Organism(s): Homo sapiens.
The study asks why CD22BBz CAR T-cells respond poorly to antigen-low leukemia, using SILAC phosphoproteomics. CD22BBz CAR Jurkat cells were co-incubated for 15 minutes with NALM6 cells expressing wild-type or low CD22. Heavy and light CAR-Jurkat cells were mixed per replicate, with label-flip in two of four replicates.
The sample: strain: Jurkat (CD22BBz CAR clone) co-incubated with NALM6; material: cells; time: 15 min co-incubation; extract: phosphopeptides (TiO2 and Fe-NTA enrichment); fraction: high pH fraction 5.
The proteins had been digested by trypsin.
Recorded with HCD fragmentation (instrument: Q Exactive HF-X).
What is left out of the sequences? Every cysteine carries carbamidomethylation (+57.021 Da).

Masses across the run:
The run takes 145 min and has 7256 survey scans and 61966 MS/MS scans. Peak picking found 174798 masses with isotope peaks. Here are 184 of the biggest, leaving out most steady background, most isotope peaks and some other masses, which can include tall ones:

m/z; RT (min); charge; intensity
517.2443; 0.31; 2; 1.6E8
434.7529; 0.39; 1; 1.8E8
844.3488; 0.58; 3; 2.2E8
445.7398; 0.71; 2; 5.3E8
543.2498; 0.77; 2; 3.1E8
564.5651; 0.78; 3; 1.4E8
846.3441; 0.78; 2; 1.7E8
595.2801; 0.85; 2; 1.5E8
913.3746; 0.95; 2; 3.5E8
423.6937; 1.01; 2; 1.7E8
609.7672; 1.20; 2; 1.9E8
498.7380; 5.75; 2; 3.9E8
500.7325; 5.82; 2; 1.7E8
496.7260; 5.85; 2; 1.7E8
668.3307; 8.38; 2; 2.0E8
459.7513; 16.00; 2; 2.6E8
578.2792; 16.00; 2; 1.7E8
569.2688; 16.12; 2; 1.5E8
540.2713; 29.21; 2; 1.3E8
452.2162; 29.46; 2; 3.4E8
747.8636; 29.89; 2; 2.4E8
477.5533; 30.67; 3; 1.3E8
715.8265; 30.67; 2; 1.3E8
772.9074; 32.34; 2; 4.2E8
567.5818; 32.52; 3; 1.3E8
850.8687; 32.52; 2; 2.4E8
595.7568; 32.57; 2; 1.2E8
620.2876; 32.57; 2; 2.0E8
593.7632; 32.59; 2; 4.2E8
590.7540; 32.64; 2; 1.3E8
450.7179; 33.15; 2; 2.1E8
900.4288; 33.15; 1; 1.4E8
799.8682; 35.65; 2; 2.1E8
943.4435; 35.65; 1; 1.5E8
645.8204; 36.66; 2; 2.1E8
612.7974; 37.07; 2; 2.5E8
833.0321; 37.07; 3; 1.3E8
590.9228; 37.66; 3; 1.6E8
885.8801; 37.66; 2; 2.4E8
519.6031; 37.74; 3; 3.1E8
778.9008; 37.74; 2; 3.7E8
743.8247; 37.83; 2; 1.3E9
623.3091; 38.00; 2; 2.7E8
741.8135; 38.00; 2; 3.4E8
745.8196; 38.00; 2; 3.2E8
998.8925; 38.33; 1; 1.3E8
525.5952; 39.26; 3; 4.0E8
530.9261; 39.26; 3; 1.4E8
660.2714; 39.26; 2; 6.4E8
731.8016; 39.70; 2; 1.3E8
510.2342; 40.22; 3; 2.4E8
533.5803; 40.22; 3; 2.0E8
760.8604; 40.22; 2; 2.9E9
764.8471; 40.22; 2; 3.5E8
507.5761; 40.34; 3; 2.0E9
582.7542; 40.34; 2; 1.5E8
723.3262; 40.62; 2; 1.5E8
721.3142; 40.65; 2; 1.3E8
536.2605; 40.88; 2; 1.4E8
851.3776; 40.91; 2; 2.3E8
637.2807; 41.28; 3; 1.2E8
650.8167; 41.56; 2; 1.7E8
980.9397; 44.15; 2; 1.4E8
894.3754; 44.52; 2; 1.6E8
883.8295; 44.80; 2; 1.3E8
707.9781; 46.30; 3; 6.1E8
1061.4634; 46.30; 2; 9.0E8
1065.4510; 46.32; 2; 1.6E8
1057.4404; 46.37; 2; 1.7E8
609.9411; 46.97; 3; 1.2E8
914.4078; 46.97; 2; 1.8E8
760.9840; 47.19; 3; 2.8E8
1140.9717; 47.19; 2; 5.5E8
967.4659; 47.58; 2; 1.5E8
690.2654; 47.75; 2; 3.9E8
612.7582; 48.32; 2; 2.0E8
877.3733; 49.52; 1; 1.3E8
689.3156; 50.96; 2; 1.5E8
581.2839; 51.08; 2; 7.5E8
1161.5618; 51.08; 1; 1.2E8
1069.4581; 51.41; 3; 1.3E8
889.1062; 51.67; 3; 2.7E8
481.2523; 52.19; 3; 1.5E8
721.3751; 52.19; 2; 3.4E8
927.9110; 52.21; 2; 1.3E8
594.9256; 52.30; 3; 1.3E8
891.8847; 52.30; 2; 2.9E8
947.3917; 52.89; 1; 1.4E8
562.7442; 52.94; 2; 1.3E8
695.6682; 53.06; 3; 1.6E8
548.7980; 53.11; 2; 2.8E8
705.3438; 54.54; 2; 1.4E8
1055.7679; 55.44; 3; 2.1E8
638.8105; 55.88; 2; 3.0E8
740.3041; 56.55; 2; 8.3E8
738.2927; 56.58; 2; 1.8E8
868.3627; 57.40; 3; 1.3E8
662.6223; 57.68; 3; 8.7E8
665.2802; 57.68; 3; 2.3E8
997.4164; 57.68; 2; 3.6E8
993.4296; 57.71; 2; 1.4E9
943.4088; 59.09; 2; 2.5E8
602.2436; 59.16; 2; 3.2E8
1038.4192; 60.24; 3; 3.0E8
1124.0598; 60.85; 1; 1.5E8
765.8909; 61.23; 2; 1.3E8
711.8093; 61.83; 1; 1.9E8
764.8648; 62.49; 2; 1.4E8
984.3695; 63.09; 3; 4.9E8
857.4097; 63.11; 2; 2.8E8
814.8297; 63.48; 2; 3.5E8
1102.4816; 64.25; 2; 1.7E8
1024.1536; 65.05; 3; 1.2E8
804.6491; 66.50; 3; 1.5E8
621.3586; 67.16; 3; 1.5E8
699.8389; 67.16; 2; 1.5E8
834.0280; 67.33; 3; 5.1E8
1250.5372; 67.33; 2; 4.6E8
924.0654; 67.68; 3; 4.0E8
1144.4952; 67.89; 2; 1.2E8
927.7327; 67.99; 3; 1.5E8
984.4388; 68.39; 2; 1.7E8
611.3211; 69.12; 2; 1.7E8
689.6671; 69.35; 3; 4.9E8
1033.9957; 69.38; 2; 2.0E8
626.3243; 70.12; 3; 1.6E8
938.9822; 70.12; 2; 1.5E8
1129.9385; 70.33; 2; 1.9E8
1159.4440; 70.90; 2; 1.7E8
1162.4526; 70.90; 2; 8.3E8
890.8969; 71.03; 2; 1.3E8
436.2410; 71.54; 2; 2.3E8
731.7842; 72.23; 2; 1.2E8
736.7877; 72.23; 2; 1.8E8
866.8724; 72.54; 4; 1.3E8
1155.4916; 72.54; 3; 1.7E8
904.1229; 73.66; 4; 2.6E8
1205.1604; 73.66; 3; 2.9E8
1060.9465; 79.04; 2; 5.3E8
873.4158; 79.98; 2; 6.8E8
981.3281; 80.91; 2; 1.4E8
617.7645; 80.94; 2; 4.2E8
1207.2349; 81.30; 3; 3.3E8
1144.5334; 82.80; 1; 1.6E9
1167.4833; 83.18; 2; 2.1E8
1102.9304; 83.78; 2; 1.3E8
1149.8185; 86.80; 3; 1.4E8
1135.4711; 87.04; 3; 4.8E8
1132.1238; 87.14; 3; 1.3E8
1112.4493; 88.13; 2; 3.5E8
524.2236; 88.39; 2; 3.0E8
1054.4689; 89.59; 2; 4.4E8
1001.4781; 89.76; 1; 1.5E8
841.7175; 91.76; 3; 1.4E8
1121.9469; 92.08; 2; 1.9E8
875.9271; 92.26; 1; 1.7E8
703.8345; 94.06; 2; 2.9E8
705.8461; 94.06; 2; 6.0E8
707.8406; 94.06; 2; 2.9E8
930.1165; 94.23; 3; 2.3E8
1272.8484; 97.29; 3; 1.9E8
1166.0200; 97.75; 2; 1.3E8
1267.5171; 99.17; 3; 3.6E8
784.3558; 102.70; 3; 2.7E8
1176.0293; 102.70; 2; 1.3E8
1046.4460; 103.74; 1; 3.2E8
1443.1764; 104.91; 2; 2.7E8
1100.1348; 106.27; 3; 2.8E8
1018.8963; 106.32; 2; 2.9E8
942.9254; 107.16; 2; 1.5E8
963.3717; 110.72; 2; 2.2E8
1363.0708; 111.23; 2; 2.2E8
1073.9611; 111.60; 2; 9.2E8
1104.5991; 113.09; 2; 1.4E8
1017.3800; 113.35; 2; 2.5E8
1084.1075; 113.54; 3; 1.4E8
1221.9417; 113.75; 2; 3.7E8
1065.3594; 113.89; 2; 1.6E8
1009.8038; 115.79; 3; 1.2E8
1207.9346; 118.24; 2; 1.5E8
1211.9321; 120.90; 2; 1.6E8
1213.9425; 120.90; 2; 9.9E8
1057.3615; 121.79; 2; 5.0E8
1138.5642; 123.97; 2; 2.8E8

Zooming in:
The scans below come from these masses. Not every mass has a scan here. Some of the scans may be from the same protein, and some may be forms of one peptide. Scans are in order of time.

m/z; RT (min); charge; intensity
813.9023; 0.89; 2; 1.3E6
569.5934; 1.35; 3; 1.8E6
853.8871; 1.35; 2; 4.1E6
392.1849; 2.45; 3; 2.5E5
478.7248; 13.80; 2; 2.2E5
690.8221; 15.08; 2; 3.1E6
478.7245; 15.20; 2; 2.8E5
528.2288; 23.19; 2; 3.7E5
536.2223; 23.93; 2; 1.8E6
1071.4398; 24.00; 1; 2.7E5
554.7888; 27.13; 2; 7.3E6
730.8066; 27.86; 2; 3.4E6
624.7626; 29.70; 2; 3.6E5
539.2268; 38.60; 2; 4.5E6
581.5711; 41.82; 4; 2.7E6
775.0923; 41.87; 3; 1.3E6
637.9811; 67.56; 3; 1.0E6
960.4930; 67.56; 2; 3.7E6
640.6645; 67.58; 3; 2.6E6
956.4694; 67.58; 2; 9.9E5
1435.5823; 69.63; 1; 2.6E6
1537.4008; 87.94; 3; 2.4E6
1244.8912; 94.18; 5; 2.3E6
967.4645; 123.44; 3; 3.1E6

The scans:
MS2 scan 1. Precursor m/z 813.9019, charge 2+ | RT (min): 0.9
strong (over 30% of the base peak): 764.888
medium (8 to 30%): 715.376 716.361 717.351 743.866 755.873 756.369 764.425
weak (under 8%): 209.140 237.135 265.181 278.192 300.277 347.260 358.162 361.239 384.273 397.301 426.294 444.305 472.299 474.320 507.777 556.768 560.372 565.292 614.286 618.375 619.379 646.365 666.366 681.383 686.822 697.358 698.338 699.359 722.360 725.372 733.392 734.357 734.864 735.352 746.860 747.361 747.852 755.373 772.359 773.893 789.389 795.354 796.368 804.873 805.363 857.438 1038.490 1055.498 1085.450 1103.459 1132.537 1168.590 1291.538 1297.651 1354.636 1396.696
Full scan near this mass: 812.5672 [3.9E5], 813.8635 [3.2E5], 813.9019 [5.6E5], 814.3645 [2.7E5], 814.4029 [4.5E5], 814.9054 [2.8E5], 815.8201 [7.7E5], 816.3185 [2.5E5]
Candidate peptides:
  K[Label:2H(4)]VELS[Phospho]ESEEDK[Label:2H(4)]GGK[Label:2H(4)] (prob. 75%)
  K[Label:2H(4)]VELSES[Phospho]EEDK[Label:2H(4)]GGK[Label:2H(4)] (prob. 10%)
The peaks do not settle the modification site.
What each peak is, assuming the first: 265.181 is y3, 361.239 is b3, 397.301 is y4, 474.320 is b4, 747.852 is y13 2+, 857.438 is y8, 1055.498 is y10-H3PO4, 1132.537 is b10-H3PO4, 1168.590 is y11-H3PO4, 1297.651 is y12-H3PO4, 1396.696 is y13-H3PO4

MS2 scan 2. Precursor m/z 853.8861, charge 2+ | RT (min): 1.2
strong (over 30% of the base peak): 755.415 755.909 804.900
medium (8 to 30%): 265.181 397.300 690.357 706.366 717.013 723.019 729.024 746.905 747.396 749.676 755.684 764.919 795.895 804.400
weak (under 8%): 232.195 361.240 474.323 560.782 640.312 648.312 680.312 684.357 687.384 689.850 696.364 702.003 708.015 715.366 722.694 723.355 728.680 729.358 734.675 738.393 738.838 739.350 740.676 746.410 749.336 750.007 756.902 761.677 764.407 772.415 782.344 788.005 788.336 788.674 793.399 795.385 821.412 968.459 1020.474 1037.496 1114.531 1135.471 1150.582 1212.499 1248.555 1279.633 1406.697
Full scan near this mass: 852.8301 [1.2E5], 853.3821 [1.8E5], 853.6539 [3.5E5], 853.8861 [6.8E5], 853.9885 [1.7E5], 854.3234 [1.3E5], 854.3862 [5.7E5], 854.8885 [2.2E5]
Candidate peptides:
  K[Label:2H(4)]VELS[Phospho]ES[Phospho]EEDK[Label:2H(4)]GGK[Label:2H(4)] (prob. 85%)
What each peak is: 232.195 is b2, 265.181 is y3, 361.240 is b3, 397.300 is y4, 474.323 is b4, 738.838 is y13-H3PO4 2+, 804.900 is prec-H3PO4 2+, 1135.471 is y10-H3PO4, 1212.499 is b10-H3PO4, 1248.555 is y11-H3PO4

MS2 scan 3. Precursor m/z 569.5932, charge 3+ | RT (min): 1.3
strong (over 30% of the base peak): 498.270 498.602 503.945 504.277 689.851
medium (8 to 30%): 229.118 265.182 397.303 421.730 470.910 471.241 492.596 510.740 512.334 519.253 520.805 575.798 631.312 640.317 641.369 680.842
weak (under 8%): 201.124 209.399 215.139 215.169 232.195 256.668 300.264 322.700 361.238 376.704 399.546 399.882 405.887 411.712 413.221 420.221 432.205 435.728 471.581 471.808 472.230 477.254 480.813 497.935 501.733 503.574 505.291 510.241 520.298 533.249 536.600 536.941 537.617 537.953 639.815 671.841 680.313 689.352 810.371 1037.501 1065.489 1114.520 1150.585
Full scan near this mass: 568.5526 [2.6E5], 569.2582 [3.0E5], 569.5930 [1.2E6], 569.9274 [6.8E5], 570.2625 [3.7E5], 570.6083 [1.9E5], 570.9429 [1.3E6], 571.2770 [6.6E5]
Same neutral mass as scan 2, in a different charge state and at about the same time. Recurring here: scan 2's b2, b3, y3 and y4.
Candidate peptides:
  K[Label:2H(4)]VELS[Phospho]ES[Phospho]EEDK[Label:2H(4)]GGK[Label:2H(4)] (prob. 80%)
What each peak is: 215.169 is b2-NH3, 232.195 is b2, 256.668 is y5 2+, 265.182 is y3, 361.238 is b3, 376.704 is y7-H2O 2+, 397.303 is y4, 420.221 is y8-H3PO4 2+, 512.334 is y5, 536.941 is prec-H3PO4 3+, 641.369 is y6

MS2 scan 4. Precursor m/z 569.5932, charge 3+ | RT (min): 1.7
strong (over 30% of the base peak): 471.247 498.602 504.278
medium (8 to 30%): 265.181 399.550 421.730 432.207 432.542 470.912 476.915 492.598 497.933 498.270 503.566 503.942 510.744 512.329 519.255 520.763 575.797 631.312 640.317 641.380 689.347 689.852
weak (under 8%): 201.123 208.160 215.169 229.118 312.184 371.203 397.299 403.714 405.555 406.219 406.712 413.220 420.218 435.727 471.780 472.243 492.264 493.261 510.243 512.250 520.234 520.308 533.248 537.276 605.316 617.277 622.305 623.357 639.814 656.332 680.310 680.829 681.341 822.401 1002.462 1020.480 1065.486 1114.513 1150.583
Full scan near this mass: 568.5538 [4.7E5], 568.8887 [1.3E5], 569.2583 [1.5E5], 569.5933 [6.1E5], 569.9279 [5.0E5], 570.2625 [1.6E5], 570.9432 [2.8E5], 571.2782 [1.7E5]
Candidate peptides:
  K[Label:2H(4)]VELS[Phospho]ES[Phospho]EEDK[Label:2H(4)]GGK[Label:2H(4)] (prob. 85%)
What each peak is: 208.160 is y2, 215.169 is b2-NH3, 265.181 is y3, 312.184 is y6-H2O 2+, 397.299 is y4, 420.218 is y8-H3PO4 2+, 512.329 is y5, 623.357 is y6-H2O

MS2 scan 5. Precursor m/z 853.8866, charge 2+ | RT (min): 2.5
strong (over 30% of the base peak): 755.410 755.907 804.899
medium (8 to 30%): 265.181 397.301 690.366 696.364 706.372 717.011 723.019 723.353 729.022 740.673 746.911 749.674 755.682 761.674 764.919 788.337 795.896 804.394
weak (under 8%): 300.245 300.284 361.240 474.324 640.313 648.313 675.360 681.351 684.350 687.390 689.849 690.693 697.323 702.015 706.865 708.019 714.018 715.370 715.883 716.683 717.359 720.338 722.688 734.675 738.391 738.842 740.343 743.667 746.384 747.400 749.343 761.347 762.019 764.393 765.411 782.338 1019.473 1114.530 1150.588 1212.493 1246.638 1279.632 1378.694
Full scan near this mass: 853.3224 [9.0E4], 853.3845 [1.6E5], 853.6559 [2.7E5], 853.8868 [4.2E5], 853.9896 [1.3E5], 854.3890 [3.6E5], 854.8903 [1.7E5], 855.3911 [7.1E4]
Same precursor as scan 2. The peaks in common include scan 2's b3, b4, y3 and y4.
Candidate peptides:
  K[Label:2H(4)]VELS[Phospho]ES[Phospho]EEDK[Label:2H(4)]GGK[Label:2H(4)] (prob. 70%)
What each peak is: 265.181 is y3, 361.240 is b3, 397.301 is y4, 474.324 is b4, 738.842 is y13-H3PO4 2+, 804.899 is prec-H3PO4 2+, 1212.493 is b10-H3PO4

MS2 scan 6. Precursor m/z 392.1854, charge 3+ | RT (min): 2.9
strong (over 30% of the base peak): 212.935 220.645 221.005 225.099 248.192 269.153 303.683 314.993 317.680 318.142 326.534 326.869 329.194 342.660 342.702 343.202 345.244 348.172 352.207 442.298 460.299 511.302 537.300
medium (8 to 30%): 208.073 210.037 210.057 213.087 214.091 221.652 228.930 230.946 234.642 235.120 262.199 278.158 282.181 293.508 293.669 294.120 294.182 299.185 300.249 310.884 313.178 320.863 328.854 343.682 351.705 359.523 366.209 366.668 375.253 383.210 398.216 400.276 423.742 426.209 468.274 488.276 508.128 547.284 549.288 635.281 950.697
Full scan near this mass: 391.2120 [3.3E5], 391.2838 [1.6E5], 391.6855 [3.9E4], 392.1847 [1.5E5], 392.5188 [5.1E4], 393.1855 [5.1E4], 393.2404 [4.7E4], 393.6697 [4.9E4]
Candidate peptides:
  R[Label:13C(6)]VS[Phospho]HS[Phospho]PPPK[Label:2H(4)] (prob. 99%)
What each peak is: 221.652 is y4 2+, 234.642 is b4-H3PO4 2+, 248.192 is y2, 262.199 is b2, 318.142 is b5-H3PO4 2+, 345.244 is y3, 366.668 is b6-H3PO4 2+, 442.298 is y4, 468.274 is b4-H3PO4, 635.281 is b5-H3PO4

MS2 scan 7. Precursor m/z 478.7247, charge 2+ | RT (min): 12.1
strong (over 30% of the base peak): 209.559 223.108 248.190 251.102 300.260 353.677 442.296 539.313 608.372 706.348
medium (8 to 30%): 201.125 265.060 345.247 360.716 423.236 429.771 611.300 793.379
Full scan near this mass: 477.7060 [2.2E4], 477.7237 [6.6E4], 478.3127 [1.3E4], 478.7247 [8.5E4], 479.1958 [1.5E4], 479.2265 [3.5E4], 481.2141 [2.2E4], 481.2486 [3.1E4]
Candidate peptides:
  YSPS[Phospho]PPPK[Label:2H(4)] (prob. 99%)
What each peak is: 223.108 is a2, 248.190 is y2, 251.102 is b2, 265.060 is int. PS[Phospho], 345.247 is y3, 353.677 is y6 2+, 442.296 is y4, 608.372 is y6-H3PO4, 706.348 is y6, 793.379 is y7

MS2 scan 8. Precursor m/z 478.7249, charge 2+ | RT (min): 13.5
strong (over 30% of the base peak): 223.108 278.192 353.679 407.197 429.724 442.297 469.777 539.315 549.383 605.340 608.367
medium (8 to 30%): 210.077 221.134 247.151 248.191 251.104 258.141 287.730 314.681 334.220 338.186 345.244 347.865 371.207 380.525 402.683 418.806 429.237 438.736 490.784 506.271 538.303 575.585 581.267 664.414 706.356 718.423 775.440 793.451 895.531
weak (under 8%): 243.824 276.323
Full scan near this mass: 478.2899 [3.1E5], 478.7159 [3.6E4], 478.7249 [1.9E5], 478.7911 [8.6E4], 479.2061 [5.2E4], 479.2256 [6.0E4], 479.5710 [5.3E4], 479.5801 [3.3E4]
The same precursor as scan 7. Recurring here: that scan's b2, y2, y3, y4, y6 and y6 2+.
Candidate peptides:
  YSPS[Phospho]PPPK[Label:2H(4)] (prob. 99%)
What each peak is: 223.108 is a2, 248.191 is y2, 251.104 is b2, 345.244 is y3, 353.679 is y6 2+, 442.297 is y4, 608.367 is y6-H3PO4, 706.356 is y6

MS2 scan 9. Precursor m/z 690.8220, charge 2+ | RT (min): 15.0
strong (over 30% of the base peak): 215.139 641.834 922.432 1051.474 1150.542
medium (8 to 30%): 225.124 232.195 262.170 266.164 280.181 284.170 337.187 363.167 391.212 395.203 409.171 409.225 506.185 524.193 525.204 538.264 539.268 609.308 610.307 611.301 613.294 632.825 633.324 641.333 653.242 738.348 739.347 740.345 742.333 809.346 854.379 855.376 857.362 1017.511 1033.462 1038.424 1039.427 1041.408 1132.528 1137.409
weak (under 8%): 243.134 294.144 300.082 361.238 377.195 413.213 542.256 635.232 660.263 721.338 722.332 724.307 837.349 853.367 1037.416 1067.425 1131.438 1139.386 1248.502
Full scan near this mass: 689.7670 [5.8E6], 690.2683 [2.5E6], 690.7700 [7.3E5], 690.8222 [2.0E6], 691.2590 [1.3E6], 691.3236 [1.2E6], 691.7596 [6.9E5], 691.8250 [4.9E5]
Candidate peptides:
  K[Label:2H(4)]VELS[Phospho]ESEEDK[Label:2H(4)] (prob. 55%)
  K[Label:2H(4)]VELSES[Phospho]EEDK[Label:2H(4)] (prob. 40%)
The peaks do not settle the modification site.
What each peak is, assuming the first: 232.195 is b2, 266.164 is y2, 361.238 is b3, 377.195 is y3-H2O, 395.203 is y3, 641.333 is b5, 641.834 is prec-H3PO4 2+, 809.346 is y7-H3PO4, 922.432 is y8-H3PO4, 1017.511 is b9-H3PO4, 1051.474 is y9-H3PO4, 1131.438 is y9-H2O, 1132.528 is b10-H3PO4, 1150.542 is y10-H3PO4, 1248.502 is y10

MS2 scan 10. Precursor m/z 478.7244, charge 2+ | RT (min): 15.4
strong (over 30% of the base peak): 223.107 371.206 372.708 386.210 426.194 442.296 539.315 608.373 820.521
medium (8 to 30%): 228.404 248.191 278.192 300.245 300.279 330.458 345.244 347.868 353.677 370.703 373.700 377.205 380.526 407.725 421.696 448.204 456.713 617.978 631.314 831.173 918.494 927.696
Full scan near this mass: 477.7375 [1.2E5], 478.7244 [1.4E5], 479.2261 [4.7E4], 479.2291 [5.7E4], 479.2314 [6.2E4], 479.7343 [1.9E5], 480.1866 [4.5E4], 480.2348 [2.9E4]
Candidate peptides:
  YSPS[Phospho]PPPK[Label:2H(4)] (prob. 40%)
What each peak is: 223.107 is a2, 248.191 is y2, 345.244 is y3, 353.677 is y6 2+, 442.296 is y4, 608.373 is y6-H3PO4

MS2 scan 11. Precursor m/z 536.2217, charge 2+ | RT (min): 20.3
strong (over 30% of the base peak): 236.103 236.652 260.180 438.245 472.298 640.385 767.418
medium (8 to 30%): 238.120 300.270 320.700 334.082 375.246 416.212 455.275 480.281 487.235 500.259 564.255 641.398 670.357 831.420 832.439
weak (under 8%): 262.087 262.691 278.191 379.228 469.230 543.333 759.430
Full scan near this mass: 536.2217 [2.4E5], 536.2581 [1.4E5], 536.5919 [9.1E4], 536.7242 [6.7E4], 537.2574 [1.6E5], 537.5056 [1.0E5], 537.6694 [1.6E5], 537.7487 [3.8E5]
Candidate peptides:
  S[Phospho]PS[Phospho]PAPPPR[Label:13C(6)] (prob. 99%)
What each peak is: 236.652 is y4 2+, 260.180 is y2-H2O, 278.191 is y2, 320.700 is y6 2+, 334.082 is b3-H3PO4, 375.246 is y3, 455.275 is y4-NH3, 472.298 is y4, 487.235 is prec-H3PO4 2+, 543.333 is y5, 640.385 is y6

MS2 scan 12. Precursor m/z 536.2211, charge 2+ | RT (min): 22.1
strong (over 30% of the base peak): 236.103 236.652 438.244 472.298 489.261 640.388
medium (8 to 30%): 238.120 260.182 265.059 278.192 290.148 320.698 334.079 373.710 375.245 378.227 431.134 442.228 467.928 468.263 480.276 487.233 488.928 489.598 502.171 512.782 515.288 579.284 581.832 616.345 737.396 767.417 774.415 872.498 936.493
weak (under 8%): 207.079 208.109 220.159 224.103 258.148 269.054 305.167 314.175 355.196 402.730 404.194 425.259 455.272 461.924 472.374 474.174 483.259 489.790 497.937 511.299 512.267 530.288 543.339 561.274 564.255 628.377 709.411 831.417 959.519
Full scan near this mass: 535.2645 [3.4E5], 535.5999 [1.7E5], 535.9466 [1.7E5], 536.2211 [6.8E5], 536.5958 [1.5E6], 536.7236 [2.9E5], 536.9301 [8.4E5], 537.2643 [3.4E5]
The same precursor as scan 11, but 2 min later. The peaks in common include scan 11's y2, y3, y4, y4 2+, y5, y6 and y6 2+.
Candidate peptides:
  S[Phospho]PS[Phospho]PAPPPR[Label:13C(6)] (prob. 99%)
What each peak is: 236.652 is y4 2+, 260.182 is y2-H2O, 265.059 is b2, 278.192 is y2, 320.698 is y6 2+, 334.079 is b3-H3PO4, 375.245 is y3, 404.194 is y7 2+, 431.134 is b4-H3PO4, 455.272 is y4-NH3, 472.298 is y4, 487.233 is prec-H3PO4 2+, 502.171 is b5-H3PO4, 543.339 is y5, 640.388 is y6, 709.411 is y7-H3PO4

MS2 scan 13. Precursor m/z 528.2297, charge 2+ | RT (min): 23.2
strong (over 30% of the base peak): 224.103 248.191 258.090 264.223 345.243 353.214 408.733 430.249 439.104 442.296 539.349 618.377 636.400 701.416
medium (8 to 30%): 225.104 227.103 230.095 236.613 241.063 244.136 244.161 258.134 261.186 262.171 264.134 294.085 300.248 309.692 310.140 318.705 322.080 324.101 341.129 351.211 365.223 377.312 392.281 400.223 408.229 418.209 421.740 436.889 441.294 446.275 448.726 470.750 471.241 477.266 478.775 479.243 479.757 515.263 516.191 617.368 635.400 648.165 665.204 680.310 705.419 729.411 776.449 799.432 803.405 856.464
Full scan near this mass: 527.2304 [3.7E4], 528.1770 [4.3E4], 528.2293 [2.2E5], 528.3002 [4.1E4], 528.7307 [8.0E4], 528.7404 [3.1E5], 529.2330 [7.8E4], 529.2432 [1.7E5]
Candidate peptides:
  T[Phospho]AS[Phospho]PPPPPK[Label:2H(4)] (prob. 99%)
What each peak is: 248.191 is y2, 318.705 is y6 2+, 322.080 is b3-H3PO4, 345.243 is y3, 353.214 is y7-H3PO4 2+, 442.296 is y4, 479.243 is prec-H3PO4 2+, 516.191 is b5-H3PO4, 539.349 is y5, 636.400 is y6, 705.419 is y7-H3PO4, 803.405 is y7

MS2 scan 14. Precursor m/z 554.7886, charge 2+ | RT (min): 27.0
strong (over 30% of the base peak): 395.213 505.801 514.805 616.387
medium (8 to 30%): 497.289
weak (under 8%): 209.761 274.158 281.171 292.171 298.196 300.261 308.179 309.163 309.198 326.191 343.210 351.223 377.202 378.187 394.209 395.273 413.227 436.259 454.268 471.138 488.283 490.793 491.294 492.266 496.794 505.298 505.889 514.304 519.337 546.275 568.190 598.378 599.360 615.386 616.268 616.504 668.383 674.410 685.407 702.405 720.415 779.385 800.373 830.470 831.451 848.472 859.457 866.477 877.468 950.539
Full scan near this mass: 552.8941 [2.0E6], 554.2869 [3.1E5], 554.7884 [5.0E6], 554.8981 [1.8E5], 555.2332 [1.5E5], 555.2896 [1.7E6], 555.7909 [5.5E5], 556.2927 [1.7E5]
Candidate peptides:
  R[Label:13C(6)]YS[Phospho]PPIQR[Label:13C(6)] (prob. 99%)
What each peak is: 292.171 is y2-NH3, 298.196 is a2, 308.179 is b2-H2O, 309.163 is b2-NH3, 309.198 is y2, 326.191 is b2, 343.210 is y6-H3PO4 2+, 395.213 is b3-H3PO4, 492.266 is b4-H3PO4, 505.801 is prec-H3PO4 2+, 519.337 is y4, 546.275 is prec-NH3 2+, 599.360 is y5-NH3, 616.387 is y5, 685.407 is y6-H3PO4, 702.405 is b6-H3PO4, 800.373 is b6, 830.470 is b7-H3PO4, 848.472 is y7-H3PO4

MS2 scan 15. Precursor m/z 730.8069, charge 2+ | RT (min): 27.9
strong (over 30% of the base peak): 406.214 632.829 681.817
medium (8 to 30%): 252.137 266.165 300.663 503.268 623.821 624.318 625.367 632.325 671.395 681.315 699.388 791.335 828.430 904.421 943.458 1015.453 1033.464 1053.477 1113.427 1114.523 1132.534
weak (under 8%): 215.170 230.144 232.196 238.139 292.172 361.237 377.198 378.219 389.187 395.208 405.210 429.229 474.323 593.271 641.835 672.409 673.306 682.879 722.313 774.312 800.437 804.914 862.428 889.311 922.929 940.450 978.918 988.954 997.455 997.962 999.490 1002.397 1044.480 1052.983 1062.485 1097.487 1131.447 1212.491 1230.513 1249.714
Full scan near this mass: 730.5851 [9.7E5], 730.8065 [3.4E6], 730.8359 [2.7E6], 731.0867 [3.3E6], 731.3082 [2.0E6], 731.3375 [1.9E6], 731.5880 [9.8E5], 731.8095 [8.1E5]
Relative to scan 2, the neutral mass is about 246.16 Da lighter. The peaks in common include that scan's b2, b3 and b4.
Candidate peptides:
  K[Label:2H(4)]VELS[Phospho]ES[Phospho]EEDK[Label:2H(4)] (prob. 99%)
What each peak is: 215.170 is b2-NH3, 232.196 is b2, 266.165 is y2, 361.237 is b3, 377.198 is y3-H2O, 395.208 is y3, 474.323 is b4, 593.271 is y5-H3PO4, 681.817 is prec-H3PO4 2+, 722.313 is y6-H3PO4, 889.311 is y7-H3PO4, 1002.397 is y8-H3PO4, 1131.447 is y9-H3PO4, 1212.491 is b10-H3PO4, 1230.513 is y10-H3PO4

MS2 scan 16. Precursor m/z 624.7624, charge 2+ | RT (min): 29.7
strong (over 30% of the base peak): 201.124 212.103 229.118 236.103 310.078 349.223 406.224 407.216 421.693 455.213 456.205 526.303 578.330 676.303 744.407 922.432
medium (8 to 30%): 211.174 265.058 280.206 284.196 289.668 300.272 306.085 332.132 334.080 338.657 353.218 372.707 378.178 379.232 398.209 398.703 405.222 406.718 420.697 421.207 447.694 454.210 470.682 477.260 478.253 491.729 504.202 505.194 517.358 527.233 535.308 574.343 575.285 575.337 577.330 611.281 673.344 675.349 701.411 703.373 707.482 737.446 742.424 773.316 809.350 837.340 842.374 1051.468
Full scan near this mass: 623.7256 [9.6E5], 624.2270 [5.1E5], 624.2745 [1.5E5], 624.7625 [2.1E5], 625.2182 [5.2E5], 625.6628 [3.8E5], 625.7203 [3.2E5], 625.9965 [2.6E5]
Candidate peptides:
  VELS[Phospho]ESEEDK[Label:2H(4)] (prob. 85%)
What each peak is: 201.124 is a2, 229.118 is b2, 378.178 is y3-NH3, 611.281 is y5, 809.350 is y7-H3PO4, 922.432 is y8-H3PO4, 1051.468 is y9-H3PO4

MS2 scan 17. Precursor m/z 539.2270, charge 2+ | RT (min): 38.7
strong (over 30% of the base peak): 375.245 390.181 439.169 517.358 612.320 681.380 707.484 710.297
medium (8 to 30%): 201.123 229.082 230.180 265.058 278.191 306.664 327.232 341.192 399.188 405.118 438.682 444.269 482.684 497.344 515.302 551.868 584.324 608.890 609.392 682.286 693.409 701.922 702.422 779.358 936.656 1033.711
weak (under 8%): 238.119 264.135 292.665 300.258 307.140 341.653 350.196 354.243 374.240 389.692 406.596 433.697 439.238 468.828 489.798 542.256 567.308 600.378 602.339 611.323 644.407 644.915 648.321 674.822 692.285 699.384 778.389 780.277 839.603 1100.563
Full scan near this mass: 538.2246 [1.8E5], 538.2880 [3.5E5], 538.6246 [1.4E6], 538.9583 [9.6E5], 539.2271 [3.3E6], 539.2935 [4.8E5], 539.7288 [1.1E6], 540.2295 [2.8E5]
Candidate peptides:
  LSPS[Phospho]AS[Phospho]PPR[Label:13C(6)] (prob. 98%)
What each peak is: 201.123 is b2, 278.191 is y2, 307.140 is y5 2+, 341.653 is y6-H3PO4 2+, 375.245 is y3, 390.181 is y7-H3PO4 2+, 433.697 is y8-H3PO4 2+, 439.169 is y7 2+, 444.269 is y4-H3PO4, 482.684 is y8 2+, 515.302 is y5-H3PO4, 779.358 is y7-H3PO4, 780.277 is y6

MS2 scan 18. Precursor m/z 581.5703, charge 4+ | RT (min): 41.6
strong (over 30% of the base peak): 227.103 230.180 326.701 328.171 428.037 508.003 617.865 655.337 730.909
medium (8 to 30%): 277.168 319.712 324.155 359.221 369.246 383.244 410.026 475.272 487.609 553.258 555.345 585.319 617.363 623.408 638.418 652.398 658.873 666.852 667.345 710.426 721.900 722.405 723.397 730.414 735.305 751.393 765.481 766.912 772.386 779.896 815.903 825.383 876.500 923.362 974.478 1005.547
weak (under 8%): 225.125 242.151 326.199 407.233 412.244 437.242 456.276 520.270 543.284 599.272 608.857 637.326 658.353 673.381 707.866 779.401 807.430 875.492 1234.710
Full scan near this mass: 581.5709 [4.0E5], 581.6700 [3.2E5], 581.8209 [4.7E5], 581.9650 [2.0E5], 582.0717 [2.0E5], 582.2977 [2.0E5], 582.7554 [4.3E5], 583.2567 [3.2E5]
Candidate peptides:
  VPK[Label:2H(4)]PEPIPEPK[Label:2H(4)]EPS[Phospho]PEK[Label:2H(4)]NSK[Label:2H(4)] (prob. 80%)
  VPK[Label:2H(4)]PEPIPEPK[Label:2H(4)]EPSPEK[Label:2H(4)]NS[Phospho]K[Label:2H(4)] (prob. 5%)
The peaks do not settle the modification site.
What each peak is, assuming the first: 324.155 is int. PEP, 326.701 is b6 2+, 359.221 is int. K[Label:2H(4)]PE, 383.244 is b7 2+, 437.242 is int. PEPI, 456.276 is int. PK[Label:2H(4)]PE, 520.270 is y13 3+, 555.345 is b5, 585.319 is int. PEPK[Label:2H(4)]E, 617.865 is y11-H3PO4 2+, 652.398 is b6, 666.852 is y11 2+, 710.426 is y6, 730.909 is y13-H3PO4 2+, 765.481 is b7, 779.896 is y13 2+, 807.430 is b14 2+, 876.500 is y8-H3PO4, 974.478 is y8, 1005.547 is y9-H3PO4, 1234.710 is y11-H3PO4

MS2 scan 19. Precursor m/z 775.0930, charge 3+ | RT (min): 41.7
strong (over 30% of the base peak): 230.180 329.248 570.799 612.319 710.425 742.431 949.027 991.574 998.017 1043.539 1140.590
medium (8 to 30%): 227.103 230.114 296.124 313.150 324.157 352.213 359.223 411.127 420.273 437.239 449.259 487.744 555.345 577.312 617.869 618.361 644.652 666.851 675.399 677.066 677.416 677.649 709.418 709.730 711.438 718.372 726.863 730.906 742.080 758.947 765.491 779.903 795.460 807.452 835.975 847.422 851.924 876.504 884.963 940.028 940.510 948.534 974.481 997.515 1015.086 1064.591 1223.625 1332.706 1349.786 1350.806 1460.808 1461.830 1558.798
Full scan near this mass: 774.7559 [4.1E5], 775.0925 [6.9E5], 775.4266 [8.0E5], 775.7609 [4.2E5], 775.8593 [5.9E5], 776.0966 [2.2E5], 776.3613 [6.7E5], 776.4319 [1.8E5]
Candidate peptides:
  VPK[Label:2H(4)]PEPIPEPK[Label:2H(4)]EPS[Phospho]PEK[Label:2H(4)]NSK[Label:2H(4)] (prob. 90%)
What each peak is: 227.103 is int. PE, 230.180 is int. PK[Label:2H(4)], 324.157 is int. PEP, 329.248 is b3, 352.213 is y3, 359.223 is int. K[Label:2H(4)]PE, 437.239 is int. PEPI, 487.744 is y8 2+, 555.345 is b5, 617.869 is y11-H3PO4 2+, 666.851 is y11 2+, 675.399 is b12 2+, 710.425 is y6, 730.906 is y13-H3PO4 2+, 742.431 is prec-H3PO4 3+, 765.491 is b7, 779.903 is y13 2+, 835.975 is y15-H3PO4 2+, 876.504 is y8-H3PO4, 884.963 is y15 2+, 949.027 is y17-H3PO4 2+, 974.481 is y8, 991.574 is b9, 998.017 is y17 2+, 1015.086 is y18-H3PO4 2+, 1043.539 is b18 2+, 1332.706 is y11, 1349.786 is b12, 1460.808 is y13-H3PO4, 1558.798 is y13

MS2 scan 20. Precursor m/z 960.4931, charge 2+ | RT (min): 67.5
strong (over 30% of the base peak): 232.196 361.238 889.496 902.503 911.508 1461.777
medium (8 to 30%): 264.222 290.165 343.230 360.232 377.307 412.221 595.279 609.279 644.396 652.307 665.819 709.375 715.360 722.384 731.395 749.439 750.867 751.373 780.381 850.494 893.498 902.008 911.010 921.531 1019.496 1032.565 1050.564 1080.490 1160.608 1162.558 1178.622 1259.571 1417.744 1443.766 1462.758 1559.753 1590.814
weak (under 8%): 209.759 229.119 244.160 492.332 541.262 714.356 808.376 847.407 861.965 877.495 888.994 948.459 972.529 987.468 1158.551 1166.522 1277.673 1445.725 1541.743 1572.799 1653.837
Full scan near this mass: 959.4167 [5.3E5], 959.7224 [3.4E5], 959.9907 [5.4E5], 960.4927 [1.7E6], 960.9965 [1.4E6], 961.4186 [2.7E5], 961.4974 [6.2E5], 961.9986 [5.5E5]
Candidate peptides:
  VK[Label:2H(4)]EPSVQEATSTS[Phospho]DILK[Label:2H(4)] (prob. 80%)
  VK[Label:2H(4)]EPSVQEATST[Phospho]SDILK[Label:2H(4)] (prob. 15%)
The peaks do not settle the modification site.
What each peak is, assuming the first: 229.119 is int. DI, 232.196 is b2, 264.222 is y2, 343.230 is b3-H2O, 361.238 is b3, 377.307 is y3, 412.221 is int. PSVQ, 492.332 is y4, 541.262 is int. PSVQE, 644.396 is b6, 731.395 is y14-H3PO4 2+, 749.439 is y7-H3PO4, 780.381 is y14 2+, 847.407 is y7, 861.965 is y16-H3PO4 2+, 911.508 is prec-H3PO4 2+, 948.459 is y8, 972.529 is b9, 1019.496 is y9, 1050.564 is y10-H3PO4, 1160.608 is b11, 1178.622 is y11-H3PO4, 1259.571 is y11-NH3, 1461.777 is y14-H3PO4, 1541.743 is y14-H2O, 1559.753 is y14, 1590.814 is y15-H3PO4

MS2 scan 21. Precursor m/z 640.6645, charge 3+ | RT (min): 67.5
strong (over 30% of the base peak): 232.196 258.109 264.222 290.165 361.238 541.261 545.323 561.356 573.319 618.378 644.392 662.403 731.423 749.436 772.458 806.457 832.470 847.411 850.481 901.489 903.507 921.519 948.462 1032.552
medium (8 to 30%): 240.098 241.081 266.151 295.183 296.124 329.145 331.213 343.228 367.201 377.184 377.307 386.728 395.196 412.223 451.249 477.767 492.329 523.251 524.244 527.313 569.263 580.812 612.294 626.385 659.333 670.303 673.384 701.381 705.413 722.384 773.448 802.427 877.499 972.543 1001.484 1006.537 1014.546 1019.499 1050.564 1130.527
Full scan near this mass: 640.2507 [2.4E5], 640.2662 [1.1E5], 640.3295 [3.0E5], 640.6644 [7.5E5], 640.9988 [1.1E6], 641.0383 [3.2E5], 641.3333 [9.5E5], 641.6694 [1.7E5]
Candidate peptides:
  VK[Label:2H(4)]EPSVQEATSTS[Phospho]DILK[Label:2H(4)] (prob. 95%)
What each peak is: 232.196 is b2, 240.098 is int. QE-H2O, 258.109 is int. QE, 264.222 is y2, 329.145 is int. QEA, 343.228 is b3-H2O, 361.238 is b3, 377.307 is y3, 386.728 is b7 2+, 412.223 is int. PSVQ, 451.249 is b8 2+, 477.767 is b9-H2O 2+, 492.329 is y4, 527.313 is b5-H2O, 541.261 is int. PSVQE, 545.323 is b5, 561.356 is y5-H3PO4, 580.812 is b11 2+, 626.385 is b6-H2O, 644.392 is b6, 659.333 is y5, 662.403 is y6-H3PO4, 749.436 is y7-H3PO4, 772.458 is b7, 847.411 is y7, 850.481 is y8-H3PO4, 901.489 is b8, 921.519 is y9-H3PO4, 948.462 is y8, 972.543 is b9, 1001.484 is y9-H2O, 1019.499 is y9, 1050.564 is y10-H3PO4, 1130.527 is y10-H2O

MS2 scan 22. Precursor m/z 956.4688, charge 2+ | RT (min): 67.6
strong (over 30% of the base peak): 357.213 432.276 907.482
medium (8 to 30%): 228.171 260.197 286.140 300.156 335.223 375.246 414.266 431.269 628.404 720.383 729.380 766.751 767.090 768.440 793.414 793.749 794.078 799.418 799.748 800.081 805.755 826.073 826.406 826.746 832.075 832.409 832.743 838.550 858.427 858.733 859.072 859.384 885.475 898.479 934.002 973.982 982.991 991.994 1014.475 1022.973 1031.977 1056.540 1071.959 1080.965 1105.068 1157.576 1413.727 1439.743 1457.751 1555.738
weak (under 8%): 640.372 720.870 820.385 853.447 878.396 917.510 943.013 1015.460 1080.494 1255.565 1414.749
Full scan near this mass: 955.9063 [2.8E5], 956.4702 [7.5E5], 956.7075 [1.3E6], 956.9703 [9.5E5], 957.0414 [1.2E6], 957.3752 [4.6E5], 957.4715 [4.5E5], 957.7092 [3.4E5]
Candidate peptides:
  VKEPSVQEATSTS[Phospho]DILK (prob. 35%)
  VKEPSVQEATS[Phospho]TSDILK (prob. 30%)
  VKEPSVQEATST[Phospho]SDILK (prob. 10%)
  VKEPSVQEAT[Phospho]STSDILK (prob. 10%)
The peaks do not settle the modification site.
What each peak is, assuming the first: 228.171 is b2, 260.197 is y2, 357.213 is b3, 640.372 is b6, 729.380 is y14-H3PO4 2+, 768.440 is b7, 907.482 is prec-H3PO4 2+, 917.510 is y9-H3PO4, 1015.460 is y9, 1255.565 is y11-NH3, 1457.751 is y14-H3PO4, 1555.738 is y14

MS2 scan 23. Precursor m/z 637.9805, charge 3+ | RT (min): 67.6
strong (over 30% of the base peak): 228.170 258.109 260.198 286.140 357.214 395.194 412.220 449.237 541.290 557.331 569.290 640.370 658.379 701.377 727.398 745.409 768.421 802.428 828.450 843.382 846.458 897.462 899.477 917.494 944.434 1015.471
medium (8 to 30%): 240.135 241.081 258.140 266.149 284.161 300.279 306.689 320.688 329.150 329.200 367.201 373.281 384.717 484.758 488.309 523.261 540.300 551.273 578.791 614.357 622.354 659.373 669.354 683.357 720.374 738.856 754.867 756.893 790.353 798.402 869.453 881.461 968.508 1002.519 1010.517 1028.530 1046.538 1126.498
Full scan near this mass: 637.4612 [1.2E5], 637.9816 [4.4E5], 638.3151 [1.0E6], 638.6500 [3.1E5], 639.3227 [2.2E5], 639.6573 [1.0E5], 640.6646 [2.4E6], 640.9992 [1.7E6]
Candidate peptides:
  VKEPSVQEATSTS[Phospho]DILK (prob. 90%)
  VKEPSVQEATST[Phospho]SDILK (prob. 10%)
The peaks do not settle the modification site.
What each peak is, assuming the first: 228.170 is b2, 258.109 is int. QE, 260.198 is y2, 266.149 is int. PSV-H2O, 284.161 is int. PSV, 320.688 is b6 2+, 357.214 is b3, 373.281 is y3, 384.717 is b7 2+, 412.220 is int. PSVQ, 449.237 is b8 2+, 484.758 is b9 2+, 488.309 is y4, 541.290 is b5, 557.331 is y5-H3PO4, 578.791 is b11 2+, 622.354 is b6-H2O, 640.370 is b6, 658.379 is y6-H3PO4, 745.409 is y7-H3PO4, 768.421 is b7, 843.382 is y7, 846.458 is y8-H3PO4, 897.462 is b8, 917.494 is y9-H3PO4, 944.434 is y8, 968.508 is b9, 1015.471 is y9, 1046.538 is y10-H3PO4, 1126.498 is y10-H2O

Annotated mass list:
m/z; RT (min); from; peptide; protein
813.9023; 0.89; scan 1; K[Label:2H(4)]VELS[Phospho]ESEEDK[Label:2H(4)]GGK[Label:2H(4)] (site uncertain); SRRM1
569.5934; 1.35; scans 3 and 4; K[Label:2H(4)]VELS[Phospho]ES[Phospho]EEDK[Label:2H(4)]GGK[Label:2H(4)]; SRRM1
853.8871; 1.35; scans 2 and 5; K[Label:2H(4)]VELS[Phospho]ES[Phospho]EEDK[Label:2H(4)]GGK[Label:2H(4)]; SRRM1
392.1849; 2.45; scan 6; R[Label:13C(6)]VS[Phospho]HS[Phospho]PPPK[Label:2H(4)]; SRRM1
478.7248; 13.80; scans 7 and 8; YSPS[Phospho]PPPK[Label:2H(4)]; SRRM1
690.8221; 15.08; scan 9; K[Label:2H(4)]VELS[Phospho]ESEEDK[Label:2H(4)] (site uncertain); SRRM1
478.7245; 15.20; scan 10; YSPS[Phospho]PPPK[Label:2H(4)] (only a guess); SRRM1, if the peptide is right
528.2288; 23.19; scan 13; T[Phospho]AS[Phospho]PPPPPK[Label:2H(4)]; SRRM1
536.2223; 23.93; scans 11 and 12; S[Phospho]PS[Phospho]PAPPPR[Label:13C(6)]; SRRM1
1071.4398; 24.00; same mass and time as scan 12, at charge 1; S[Phospho]PS[Phospho]PAPPPR[Label:13C(6)]; SRRM1
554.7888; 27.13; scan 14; R[Label:13C(6)]YS[Phospho]PPIQR[Label:13C(6)]; SRRM1
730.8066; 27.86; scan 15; K[Label:2H(4)]VELS[Phospho]ES[Phospho]EEDK[Label:2H(4)]; SRRM1
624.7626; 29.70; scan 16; VELS[Phospho]ESEEDK[Label:2H(4)]; SRRM1
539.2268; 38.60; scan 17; LSPS[Phospho]AS[Phospho]PPR[Label:13C(6)]; SRRM1
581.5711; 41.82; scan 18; VPK[Label:2H(4)]PEPIPEPK[Label:2H(4)]EPS[Phospho]PEK[Label:2H(4)]NSK[Label:2H(4)] (site uncertain); SRRM1
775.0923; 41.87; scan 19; VPK[Label:2H(4)]PEPIPEPK[Label:2H(4)]EPS[Phospho]PEK[Label:2H(4)]NSK[Label:2H(4)]; SRRM1
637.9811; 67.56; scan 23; VKEPSVQEATSTS[Phospho]DILK (site uncertain); SRRM1
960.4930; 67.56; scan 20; VK[Label:2H(4)]EPSVQEATSTS[Phospho]DILK[Label:2H(4)] (site uncertain); SRRM1
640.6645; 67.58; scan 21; VK[Label:2H(4)]EPSVQEATSTS[Phospho]DILK[Label:2H(4)]; SRRM1
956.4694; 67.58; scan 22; VKEPSVQEATSTS[Phospho]DILK (site uncertain); SRRM1
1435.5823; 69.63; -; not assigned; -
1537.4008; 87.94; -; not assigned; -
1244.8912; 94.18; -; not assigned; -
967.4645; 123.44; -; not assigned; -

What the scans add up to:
- Scans 1, 2, 4, 6, 7, 8, 9, 11, 12, 13, 14, 15, 16, 17, 18, 19, 20, 21, 22 and 23: 11 peptides of Serine/arginine repetitive matrix protein 1 (SRRM1, Q8IYB3). These scans cover residues 230-266, 388-396, 459-472, 560-568, 595-602, 604-611, 614-622 and 634-642 of its 904 residues. Scans 3, 5 and 10 may belong here too.